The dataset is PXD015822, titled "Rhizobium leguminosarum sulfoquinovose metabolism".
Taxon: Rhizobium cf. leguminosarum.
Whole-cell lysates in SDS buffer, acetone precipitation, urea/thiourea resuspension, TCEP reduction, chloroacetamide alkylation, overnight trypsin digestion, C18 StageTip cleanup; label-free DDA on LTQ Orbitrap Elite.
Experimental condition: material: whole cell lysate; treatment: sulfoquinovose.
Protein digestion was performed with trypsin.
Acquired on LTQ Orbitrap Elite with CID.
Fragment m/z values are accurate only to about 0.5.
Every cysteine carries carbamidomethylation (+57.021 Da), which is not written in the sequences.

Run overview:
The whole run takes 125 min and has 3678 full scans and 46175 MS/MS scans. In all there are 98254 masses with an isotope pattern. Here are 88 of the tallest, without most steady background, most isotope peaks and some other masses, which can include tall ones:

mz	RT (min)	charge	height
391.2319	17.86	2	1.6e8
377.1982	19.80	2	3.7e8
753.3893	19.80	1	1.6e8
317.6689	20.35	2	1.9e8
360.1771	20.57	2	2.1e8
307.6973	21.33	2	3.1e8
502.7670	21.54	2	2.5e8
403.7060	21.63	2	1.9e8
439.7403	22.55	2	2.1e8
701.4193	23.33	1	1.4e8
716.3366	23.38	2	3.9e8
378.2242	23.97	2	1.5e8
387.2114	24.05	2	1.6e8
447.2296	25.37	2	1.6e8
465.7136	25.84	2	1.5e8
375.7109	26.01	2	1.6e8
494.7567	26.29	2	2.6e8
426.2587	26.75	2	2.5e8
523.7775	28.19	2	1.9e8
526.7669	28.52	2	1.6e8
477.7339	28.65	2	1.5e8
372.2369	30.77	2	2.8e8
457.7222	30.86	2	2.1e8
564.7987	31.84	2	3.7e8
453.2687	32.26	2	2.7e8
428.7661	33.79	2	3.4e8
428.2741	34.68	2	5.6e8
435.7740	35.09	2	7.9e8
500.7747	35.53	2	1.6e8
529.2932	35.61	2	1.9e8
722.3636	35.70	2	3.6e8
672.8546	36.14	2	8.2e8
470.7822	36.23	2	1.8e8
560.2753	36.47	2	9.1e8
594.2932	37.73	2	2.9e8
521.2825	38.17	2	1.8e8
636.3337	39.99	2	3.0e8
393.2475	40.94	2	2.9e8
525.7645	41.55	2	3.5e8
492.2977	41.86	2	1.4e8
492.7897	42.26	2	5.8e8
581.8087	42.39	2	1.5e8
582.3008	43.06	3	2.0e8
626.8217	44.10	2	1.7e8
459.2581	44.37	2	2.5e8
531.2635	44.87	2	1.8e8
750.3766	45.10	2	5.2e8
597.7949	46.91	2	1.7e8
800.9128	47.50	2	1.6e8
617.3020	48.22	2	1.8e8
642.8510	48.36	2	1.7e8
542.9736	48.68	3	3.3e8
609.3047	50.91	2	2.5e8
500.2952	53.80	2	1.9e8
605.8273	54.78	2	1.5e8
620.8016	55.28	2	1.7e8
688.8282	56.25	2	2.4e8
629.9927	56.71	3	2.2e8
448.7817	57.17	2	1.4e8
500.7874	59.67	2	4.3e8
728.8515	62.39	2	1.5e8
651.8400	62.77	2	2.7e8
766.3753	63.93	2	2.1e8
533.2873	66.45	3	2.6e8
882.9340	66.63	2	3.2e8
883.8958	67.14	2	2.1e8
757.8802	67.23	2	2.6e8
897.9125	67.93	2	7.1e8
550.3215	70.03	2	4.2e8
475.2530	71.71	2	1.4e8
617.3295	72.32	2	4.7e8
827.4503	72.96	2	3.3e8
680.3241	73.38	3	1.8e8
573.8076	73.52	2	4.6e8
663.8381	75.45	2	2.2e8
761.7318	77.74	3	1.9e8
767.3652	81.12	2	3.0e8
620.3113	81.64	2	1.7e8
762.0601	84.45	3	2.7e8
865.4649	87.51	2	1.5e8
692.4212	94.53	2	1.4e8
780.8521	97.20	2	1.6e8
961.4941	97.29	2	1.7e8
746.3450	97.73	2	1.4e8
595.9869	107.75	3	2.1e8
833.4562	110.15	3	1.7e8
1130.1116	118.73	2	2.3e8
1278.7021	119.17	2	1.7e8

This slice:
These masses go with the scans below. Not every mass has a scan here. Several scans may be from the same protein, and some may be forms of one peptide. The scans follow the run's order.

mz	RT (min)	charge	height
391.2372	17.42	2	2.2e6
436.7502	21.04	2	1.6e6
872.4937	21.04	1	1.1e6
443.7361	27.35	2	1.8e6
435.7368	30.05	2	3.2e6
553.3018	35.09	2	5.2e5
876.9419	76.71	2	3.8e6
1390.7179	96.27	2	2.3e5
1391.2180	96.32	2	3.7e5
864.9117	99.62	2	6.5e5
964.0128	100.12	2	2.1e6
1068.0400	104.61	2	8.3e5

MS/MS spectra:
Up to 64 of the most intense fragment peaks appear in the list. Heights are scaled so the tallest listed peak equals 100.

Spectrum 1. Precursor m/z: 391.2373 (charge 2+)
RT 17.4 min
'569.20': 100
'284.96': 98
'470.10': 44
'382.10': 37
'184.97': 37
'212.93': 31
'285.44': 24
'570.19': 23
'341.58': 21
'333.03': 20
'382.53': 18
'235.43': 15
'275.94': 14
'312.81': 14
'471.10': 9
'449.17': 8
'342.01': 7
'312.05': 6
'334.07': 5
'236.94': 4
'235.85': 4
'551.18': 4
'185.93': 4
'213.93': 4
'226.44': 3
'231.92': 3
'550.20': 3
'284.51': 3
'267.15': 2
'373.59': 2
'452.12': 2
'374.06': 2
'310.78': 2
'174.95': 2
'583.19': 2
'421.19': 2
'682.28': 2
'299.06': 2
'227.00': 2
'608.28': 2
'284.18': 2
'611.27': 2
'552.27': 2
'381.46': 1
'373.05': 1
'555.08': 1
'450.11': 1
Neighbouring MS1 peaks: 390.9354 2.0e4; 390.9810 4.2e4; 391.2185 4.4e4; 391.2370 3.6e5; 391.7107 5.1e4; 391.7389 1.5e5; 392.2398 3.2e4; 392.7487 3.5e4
Likeliest peptide: VIVHTGR (confident)
Protein: SDR family oxidoreductase (HLI17_22925, A0A7Y2R8B7, Rhizobium laguerreae)
Matched peaks: 231.92 = y2, 333.03 = y3, 470.10 = y4, 235.43 = y4(2+), 569.20 = y5, 284.96 = y5(2+), 341.58 = y6(2+), 212.93 = b2, 312.05 = b3, 449.17 = b4, 550.20 = b5, 226.44 = y4-H2O(2+), 551.18 = y5-H2O, 184.97 = a2, 275.94 = y5-H2O(2+) or b5(2+), 382.10 = prec-H2O(2+), 450.11 = b4+i, 471.10 = y4+i, 552.27 = y5-H2O+i, 570.19 = y5+i

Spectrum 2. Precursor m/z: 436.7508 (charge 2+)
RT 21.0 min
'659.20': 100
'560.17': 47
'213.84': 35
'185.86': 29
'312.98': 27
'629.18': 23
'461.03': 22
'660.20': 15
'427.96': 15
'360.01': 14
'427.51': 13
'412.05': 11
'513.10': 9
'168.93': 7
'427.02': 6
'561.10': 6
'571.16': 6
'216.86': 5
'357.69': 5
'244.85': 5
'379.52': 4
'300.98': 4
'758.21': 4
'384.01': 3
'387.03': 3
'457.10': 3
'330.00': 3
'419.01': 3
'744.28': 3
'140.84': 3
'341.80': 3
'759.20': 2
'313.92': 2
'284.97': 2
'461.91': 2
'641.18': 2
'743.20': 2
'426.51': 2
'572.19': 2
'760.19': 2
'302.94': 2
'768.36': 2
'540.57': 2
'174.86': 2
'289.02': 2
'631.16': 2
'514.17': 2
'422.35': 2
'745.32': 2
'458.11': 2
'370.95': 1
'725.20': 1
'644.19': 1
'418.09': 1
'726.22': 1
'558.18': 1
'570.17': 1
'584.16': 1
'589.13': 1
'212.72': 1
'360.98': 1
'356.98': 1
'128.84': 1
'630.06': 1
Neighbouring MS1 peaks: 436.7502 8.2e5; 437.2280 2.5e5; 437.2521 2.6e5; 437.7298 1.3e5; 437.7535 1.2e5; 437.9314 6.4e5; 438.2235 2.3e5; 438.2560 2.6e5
Likeliest peptide: NVVVTGAGR (confident)
Protein: SDR family oxidoreductase (HLI17_22925, A0A7Y2R8B7, Rhizobium laguerreae)
Matched peaks: 360.01 = y4, 461.03 = y5, 560.17 = y6, 659.20 = y7, 330.00 = y7(2+), 758.21 = y8, 379.52 = y8(2+), 213.84 = b2, 312.98 = b3, 412.05 = b4, 513.10 = b5, 185.86 = a2, 427.51 = prec-H2O(2+), 360.98 = y4+i, 461.91 = y5+i, 514.17 = b5+i, 561.10 = y6+i, 660.20 = y7+i

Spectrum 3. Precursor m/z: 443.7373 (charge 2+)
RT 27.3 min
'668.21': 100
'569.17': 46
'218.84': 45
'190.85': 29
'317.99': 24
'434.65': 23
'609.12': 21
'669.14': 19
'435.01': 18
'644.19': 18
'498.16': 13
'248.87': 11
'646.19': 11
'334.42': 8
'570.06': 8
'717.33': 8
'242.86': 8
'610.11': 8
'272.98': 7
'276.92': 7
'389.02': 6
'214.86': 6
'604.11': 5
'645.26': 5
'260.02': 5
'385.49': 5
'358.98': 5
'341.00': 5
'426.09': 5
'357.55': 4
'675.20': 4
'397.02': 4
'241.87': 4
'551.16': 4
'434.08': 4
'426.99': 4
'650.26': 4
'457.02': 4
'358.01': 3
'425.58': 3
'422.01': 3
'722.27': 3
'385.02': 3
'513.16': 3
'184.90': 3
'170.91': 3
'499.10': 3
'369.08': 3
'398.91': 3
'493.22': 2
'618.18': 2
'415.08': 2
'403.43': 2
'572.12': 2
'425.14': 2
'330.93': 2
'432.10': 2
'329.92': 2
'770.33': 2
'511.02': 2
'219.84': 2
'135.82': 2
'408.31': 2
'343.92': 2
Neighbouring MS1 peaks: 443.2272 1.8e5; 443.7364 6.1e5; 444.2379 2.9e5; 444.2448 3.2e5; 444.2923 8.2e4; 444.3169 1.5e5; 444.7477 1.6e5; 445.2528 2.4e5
Likeliest peptide: AFVATYSK (likely)
Protein: SDR family oxidoreductase (HLI17_22925, A0A7Y2R8B7, Rhizobium laguerreae), if the peptide is right
Matched peaks: 397.02 = y3, 498.16 = y4, 569.17 = y5, 668.21 = y6, 218.84 = b2, 317.99 = b3, 389.02 = b4, 551.16 = y5-H2O, 650.26 = y6-H2O, 722.27 = b7-H2O, 190.85 = a2, 434.65 = prec-H2O(2+), 499.10 = y4+i, 570.06 = y5+i, 669.14 = y6+i

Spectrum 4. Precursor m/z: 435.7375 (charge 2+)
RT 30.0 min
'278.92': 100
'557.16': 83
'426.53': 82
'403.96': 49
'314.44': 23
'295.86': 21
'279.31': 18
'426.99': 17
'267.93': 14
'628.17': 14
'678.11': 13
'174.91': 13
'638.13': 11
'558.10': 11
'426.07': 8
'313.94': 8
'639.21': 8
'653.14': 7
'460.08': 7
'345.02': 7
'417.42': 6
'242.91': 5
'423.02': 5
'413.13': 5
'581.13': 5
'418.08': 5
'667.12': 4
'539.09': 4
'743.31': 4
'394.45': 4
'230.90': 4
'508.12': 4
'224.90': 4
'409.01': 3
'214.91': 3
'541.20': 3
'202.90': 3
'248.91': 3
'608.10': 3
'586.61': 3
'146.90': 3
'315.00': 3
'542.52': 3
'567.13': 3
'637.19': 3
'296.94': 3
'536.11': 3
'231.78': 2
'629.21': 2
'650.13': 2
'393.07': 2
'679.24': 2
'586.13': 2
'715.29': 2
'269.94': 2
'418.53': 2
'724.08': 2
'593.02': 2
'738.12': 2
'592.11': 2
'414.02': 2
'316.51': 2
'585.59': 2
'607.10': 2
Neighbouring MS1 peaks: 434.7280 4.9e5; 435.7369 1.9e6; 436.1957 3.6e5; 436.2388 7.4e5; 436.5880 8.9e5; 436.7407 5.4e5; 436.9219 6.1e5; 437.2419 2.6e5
Likeliest peptide: ELAPDGIR (likely)
Protein: SDR family oxidoreductase (HLI17_22925, A0A7Y2R8B7, Rhizobium laguerreae), if the peptide is right
Matched peaks: 174.91 = y1, 345.02 = y3, 460.08 = y4, 557.16 = y5, 278.92 = y5(2+), 628.17 = y6, 314.44 = y6(2+), 242.91 = b2, 313.94 = b3, 539.09 = y5-H2O, 224.90 = b2-H2O, 295.86 = b3-H2O, 393.07 = b4-H2O, 508.12 = b5-H2O, 678.11 = b7-H2O, 214.91 = a2, 426.53 = prec-H2O(2+), 558.10 = y5+i, 629.21 = y6+i, 679.24 = b7-H2O+i

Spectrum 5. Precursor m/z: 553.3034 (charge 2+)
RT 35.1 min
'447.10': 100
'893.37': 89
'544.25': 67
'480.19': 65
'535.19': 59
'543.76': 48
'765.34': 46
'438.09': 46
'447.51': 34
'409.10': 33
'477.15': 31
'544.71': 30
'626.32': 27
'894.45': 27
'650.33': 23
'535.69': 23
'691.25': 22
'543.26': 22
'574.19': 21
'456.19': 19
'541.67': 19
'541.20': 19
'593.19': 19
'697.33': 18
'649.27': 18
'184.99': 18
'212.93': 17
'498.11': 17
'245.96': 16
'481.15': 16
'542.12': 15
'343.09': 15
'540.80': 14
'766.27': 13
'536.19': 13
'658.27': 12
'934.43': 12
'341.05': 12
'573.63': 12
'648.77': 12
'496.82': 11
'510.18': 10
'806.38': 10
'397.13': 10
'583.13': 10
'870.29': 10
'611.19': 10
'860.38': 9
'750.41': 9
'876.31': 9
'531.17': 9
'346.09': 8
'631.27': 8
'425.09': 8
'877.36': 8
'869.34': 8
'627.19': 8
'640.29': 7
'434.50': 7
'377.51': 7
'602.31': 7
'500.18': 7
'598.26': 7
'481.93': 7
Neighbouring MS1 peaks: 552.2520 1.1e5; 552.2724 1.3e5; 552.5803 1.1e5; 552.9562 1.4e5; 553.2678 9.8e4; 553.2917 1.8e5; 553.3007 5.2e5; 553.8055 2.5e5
Likeliest peptide: LVQDGIAYAR (confident)
Protein: histidine kinase (A4A59_18080, A0A154IID5, Rhizobium leguminosarum)
Matched peaks: 409.10 = y3, 480.19 = y4, 593.19 = y5, 650.33 = y6, 765.34 = y7, 893.37 = y8, 447.10 = y8(2+), 496.82 = y9(2+), 341.05 = b3, 456.19 = b4, 626.32 = b6, 697.33 = b7, 860.38 = b8, 598.26 = a6, 544.25 = prec-H2O(2+), 481.15 = y4+i, 627.19 = b6+i, 766.27 = y7+i, 894.45 = y8+i

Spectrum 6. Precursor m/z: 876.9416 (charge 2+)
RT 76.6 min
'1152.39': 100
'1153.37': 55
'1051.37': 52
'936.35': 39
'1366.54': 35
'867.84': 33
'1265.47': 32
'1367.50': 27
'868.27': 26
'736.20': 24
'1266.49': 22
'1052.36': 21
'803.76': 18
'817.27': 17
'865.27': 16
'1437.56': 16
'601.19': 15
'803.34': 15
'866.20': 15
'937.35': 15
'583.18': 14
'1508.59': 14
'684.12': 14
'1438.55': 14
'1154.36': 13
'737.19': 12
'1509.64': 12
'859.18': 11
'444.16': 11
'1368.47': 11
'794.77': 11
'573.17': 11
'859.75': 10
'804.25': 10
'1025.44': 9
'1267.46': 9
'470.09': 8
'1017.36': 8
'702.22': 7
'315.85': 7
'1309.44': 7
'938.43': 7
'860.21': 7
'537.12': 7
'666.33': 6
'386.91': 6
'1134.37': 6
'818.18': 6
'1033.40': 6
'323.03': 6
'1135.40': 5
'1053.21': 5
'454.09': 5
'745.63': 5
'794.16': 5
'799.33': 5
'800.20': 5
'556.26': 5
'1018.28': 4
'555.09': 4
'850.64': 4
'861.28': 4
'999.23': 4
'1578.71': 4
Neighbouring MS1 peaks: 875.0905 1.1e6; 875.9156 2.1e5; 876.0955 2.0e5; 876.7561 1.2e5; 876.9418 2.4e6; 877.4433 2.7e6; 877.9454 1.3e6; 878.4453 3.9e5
Likeliest peptide: FPAATLTDAEYEAVVR (confident)
Protein: SDR family oxidoreductase (HLI17_22925, A0A7Y2R8B7, Rhizobium laguerreae)
Matched peaks: 444.16 = y4, 573.17 = y5, 736.20 = y6, 865.27 = y7, 936.35 = y8, 1051.37 = y9, 1152.39 = y10, 1265.47 = y11, 1366.54 = y12, 1437.56 = y13, 1508.59 = y14, 803.76 = y15(2+), 386.91 = b4, 601.19 = b6, 702.22 = b7, 817.27 = b8, 1017.36 = b10, 1309.44 = b12, 1578.71 = b15, 555.09 = y5-H2O, 556.26 = y5-NH3, 1033.40 = y9-H2O, 1134.37 = y10-H2O, 470.09 = b5-H2O, 583.18 = b6-H2O, 799.33 = b8-H2O, 999.23 = b10-H2O, 684.12 = b7-H2O or y12(2+), 867.84 = prec-H2O(2+), 737.19 = y6+i, 818.18 = b8+i, 937.35 = y8+i, 1018.28 = b10+i, 1052.36 = y9+i, 1153.37 = y10+i, 1266.49 = y11+i, 1367.50 = y12+i, 1438.55 = y13+i, 1509.64 = y14+i

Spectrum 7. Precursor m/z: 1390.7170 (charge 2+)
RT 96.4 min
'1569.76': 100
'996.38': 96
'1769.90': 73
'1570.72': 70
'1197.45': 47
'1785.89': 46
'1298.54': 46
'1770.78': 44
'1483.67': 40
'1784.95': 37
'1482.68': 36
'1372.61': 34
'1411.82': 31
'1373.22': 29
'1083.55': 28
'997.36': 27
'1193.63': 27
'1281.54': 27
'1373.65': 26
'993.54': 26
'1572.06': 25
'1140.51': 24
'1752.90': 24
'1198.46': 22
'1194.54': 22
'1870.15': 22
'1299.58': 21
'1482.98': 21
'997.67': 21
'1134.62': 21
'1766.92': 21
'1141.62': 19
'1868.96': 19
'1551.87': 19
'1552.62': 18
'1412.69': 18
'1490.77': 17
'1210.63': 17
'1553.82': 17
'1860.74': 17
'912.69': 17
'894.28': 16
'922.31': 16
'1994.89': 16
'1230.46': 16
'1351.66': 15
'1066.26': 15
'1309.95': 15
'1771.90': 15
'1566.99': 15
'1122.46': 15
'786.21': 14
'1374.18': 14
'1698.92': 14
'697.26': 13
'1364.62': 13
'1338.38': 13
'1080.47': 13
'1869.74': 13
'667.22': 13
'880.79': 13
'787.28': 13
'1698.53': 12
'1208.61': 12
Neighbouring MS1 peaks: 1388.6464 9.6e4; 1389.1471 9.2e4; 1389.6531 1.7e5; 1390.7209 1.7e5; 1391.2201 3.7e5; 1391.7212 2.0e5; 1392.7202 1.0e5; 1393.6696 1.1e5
Likeliest peptide: AAEAAAIVNTVSISALTGGSPGSSIYSASK (probable)
Protein: SDR family oxidoreductase (HLI17_22925, A0A7Y2R8B7, Rhizobium laguerreae)
Matched peaks: 996.38 = y10, 1083.55 = y11, 1140.51 = y12, 1197.45 = y13, 1298.54 = y14, 1411.82 = y15, 1482.68 = y16, 1569.76 = y17, 1769.90 = y19, 1868.96 = y20, 697.26 = b8, 1784.95 = b20, 1122.46 = y12-H2O, 1752.90 = y19-NH3, 894.28 = b10-H2O, 993.54 = b11-H2O, 1080.47 = b12-H2O, 1193.63 = b13-H2O, 1351.66 = b15-H2O, 1766.92 = b20-H2O, 1281.54 = b14-NH3 or y14-NH3, 997.36 = y10+i, 1141.62 = y12+i, 1198.46 = y13+i, 1299.58 = y14+i, 1412.69 = y15+i, 1570.72 = y17+i, 1770.78 = y19+i, 1785.89 = b20+i

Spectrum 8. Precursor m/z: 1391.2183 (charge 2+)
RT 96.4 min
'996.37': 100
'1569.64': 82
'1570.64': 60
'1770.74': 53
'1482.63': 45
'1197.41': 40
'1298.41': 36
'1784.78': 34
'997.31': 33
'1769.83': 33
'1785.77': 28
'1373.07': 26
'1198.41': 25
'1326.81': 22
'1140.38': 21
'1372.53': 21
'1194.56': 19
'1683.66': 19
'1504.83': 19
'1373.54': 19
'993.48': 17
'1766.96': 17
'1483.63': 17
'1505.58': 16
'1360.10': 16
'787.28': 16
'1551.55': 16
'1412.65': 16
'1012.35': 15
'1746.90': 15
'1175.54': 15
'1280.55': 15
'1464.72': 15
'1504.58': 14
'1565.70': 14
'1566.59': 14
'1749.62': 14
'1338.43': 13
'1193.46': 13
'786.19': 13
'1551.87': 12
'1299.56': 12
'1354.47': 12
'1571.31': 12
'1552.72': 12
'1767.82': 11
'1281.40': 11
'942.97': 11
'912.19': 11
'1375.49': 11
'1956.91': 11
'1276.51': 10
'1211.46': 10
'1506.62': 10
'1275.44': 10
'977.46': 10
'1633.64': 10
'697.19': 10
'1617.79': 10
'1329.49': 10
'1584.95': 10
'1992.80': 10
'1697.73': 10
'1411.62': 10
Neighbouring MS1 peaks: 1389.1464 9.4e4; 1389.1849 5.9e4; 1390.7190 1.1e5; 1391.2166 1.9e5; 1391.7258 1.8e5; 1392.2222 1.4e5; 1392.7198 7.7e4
Likeliest peptide: AAEAAAIVNTVSISALTGGSPGSSIYSASK as its M+1 isotope (probable)
Protein: SDR family oxidoreductase (HLI17_22925, A0A7Y2R8B7, Rhizobium laguerreae)
Matched peaks: 996.37 = y10, 1140.38 = y12, 1197.41 = y13, 1298.41 = y14, 1411.62 = y15, 1482.63 = y16, 1569.64 = y17, 1769.83 = y19, 697.19 = b8, 912.19 = b10, 1211.46 = b13, 1697.73 = b19, 1784.78 = b20, 993.48 = b11-H2O, 1193.46 = b13-H2O, 1194.56 = b13-NH3, 1280.55 = b14-H2O, 1565.70 = b17-H2O, 997.31 = y10+i, 1198.41 = y13+i, 1299.56 = y14+i, 1483.63 = y16+i, 1566.59 = b17-H2O+i, 1570.64 = y17+i, 1785.77 = b20+i

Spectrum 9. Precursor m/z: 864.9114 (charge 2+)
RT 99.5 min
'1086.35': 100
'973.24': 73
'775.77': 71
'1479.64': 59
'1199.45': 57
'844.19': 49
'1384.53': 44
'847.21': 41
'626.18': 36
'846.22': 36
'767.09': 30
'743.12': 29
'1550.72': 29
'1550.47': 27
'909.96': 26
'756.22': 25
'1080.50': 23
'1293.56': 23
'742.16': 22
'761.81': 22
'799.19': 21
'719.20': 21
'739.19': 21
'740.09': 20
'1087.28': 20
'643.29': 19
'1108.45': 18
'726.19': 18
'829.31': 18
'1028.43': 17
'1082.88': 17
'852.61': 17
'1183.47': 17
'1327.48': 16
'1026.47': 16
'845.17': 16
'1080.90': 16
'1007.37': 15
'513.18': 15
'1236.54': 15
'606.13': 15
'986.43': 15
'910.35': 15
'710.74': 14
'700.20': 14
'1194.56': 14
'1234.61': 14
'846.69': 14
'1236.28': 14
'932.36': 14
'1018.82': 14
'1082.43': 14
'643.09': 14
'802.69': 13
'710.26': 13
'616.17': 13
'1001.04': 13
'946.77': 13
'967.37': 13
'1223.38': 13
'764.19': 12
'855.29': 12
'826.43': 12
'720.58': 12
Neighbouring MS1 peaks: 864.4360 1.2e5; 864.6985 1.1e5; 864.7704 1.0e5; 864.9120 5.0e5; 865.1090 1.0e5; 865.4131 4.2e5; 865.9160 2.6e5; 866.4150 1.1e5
Likeliest peptide: unassigned

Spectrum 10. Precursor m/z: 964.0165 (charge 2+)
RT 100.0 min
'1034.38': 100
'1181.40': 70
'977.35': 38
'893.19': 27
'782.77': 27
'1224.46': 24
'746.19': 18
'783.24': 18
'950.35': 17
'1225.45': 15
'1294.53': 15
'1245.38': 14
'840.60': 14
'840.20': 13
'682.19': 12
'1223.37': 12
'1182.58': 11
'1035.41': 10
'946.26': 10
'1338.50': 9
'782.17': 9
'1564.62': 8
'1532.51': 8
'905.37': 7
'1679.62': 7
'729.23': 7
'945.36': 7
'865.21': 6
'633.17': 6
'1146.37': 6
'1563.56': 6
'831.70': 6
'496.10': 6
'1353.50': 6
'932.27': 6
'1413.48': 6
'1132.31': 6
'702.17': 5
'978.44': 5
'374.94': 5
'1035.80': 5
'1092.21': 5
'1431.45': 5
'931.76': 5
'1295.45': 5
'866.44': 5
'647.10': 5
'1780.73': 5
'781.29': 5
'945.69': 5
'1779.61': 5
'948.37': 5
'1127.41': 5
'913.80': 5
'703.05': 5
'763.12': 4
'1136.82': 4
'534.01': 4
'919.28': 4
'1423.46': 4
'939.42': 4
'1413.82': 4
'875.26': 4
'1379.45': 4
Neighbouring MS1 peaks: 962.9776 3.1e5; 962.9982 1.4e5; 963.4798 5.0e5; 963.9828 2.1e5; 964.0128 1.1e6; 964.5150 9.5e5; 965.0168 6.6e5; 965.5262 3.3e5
Likeliest peptide: VFQEEIFGPVVSVTTFK (confident)
Protein: Aldehyde dehydrogenase (A4U53_32305, A0A179BDQ8, Rhizobium leguminosarum)
Matched peaks: 496.10 = y4, 682.19 = y6, 781.29 = y7, 977.35 = y9, 1034.38 = y10, 1181.40 = y11, 1294.53 = y12, 1423.46 = y13, 840.60 = y15(2+), 374.94 = b3, 633.17 = b5, 746.19 = b6, 893.19 = b7, 950.35 = b8, 1146.37 = b10, 1245.38 = b11, 1431.45 = b13, 1532.51 = b14, 1780.73 = b16, 831.70 = y15-H2O(2+), 729.23 = b6-NH3, 875.26 = b7-H2O, 932.27 = b8-H2O, 1413.48 = b13-H2O, 865.21 = a7, 978.44 = y9+i, 1035.41 = y10+i, 1182.58 = y11+i, 1295.45 = y12+i

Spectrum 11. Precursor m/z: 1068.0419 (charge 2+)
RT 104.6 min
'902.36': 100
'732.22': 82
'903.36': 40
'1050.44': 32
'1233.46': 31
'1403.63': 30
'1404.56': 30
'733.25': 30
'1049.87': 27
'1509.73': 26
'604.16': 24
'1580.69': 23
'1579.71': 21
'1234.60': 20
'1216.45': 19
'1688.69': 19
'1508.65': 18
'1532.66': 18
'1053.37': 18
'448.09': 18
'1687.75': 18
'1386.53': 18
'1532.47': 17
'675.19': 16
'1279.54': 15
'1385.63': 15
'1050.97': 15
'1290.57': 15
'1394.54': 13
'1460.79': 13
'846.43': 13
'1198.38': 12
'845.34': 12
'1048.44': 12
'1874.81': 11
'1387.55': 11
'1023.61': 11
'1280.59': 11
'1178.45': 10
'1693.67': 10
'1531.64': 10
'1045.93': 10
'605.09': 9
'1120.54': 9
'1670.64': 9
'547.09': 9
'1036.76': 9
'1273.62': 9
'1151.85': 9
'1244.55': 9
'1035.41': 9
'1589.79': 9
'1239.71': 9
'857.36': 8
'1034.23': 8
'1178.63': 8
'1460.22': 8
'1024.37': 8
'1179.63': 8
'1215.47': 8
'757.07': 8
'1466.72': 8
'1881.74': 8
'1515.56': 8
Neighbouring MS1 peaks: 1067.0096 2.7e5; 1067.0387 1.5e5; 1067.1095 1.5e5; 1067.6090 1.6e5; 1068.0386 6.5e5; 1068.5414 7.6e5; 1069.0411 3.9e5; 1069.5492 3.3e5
Likeliest peptide: EALEIANDTLYGLGAGVWSR (confident)
Protein: Aldehyde dehydrogenase (A4U53_32305, A0A179BDQ8, Rhizobium leguminosarum)
Matched peaks: 448.09 = y3, 547.09 = y4, 604.16 = y5, 675.19 = y6, 732.22 = y7, 845.34 = y8, 902.36 = y9, 1178.45 = y11, 1279.54 = y12, 1394.54 = y13, 1508.65 = y14, 1579.71 = y15, 1233.46 = b11, 1290.57 = b12, 1403.63 = b13, 1531.64 = b15, 1687.75 = b17, 1048.44 = y10-NH3, 1053.37 = b10-NH3, 1215.47 = b11-H2O, 1216.45 = b11-NH3, 1385.63 = b13-H2O, 1386.53 = b13-NH3, 1670.64 = b17-NH3, 605.09 = y5+i, 733.25 = y7+i, 903.36 = y9+i, 1234.60 = b11+i, 1280.59 = y12+i, 1387.55 = b13-NH3+i, 1404.56 = b13+i, 1580.69 = y15+i, 1688.69 = b17+i

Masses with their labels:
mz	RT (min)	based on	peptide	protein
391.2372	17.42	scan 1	VIVHTGR	SDR family oxidoreductase (A0A7Y2R8B7)
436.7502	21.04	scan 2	NVVVTGAGR	SDR family oxidoreductase (A0A7Y2R8B7)
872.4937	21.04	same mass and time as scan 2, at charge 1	NVVVTGAGR	SDR family oxidoreductase (A0A7Y2R8B7)
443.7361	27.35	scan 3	AFVATYSK (uncertain)	SDR family oxidoreductase (A0A7Y2R8B7), if the peptide is right
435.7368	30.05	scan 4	ELAPDGIR (uncertain)	SDR family oxidoreductase (A0A7Y2R8B7), if the peptide is right
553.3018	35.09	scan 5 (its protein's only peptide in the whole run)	LVQDGIAYAR	histidine kinase (A0A154IID5) (rests on one peptide)
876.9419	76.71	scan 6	FPAATLTDAEYEAVVR	SDR family oxidoreductase (A0A7Y2R8B7)
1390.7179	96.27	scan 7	AAEAAAIVNTVSISALTGGSPGSSIYSASK	SDR family oxidoreductase (A0A7Y2R8B7)
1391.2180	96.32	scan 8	AAEAAAIVNTVSISALTGGSPGSSIYSASK as its M+1 isotope	SDR family oxidoreductase (A0A7Y2R8B7)
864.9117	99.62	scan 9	not assigned	-
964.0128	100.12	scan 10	VFQEEIFGPVVSVTTFK	Aldehyde dehydrogenase (A0A179BDQ8)
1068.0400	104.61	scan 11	EALEIANDTLYGLGAGVWSR	Aldehyde dehydrogenase (A0A179BDQ8)

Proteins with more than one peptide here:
- Scans 1, 2, 6, 7 and 8: 4 peptides of SDR family oxidoreductase (HLI17_22925, A0A7Y2R8B7, Rhizobium laguerreae). These scans cover residues 11-19, 36-42, 102-117 and 136-165 of its 256 residues. Scans 3 and 4 may belong here too.
- Scans 10 and 11: 2 peptides of Aldehyde dehydrogenase (A4U53_32305, A0A179BDQ8, Rhizobium leguminosarum). These scans cover residues 394-410 and 414-433 of its 502 residues.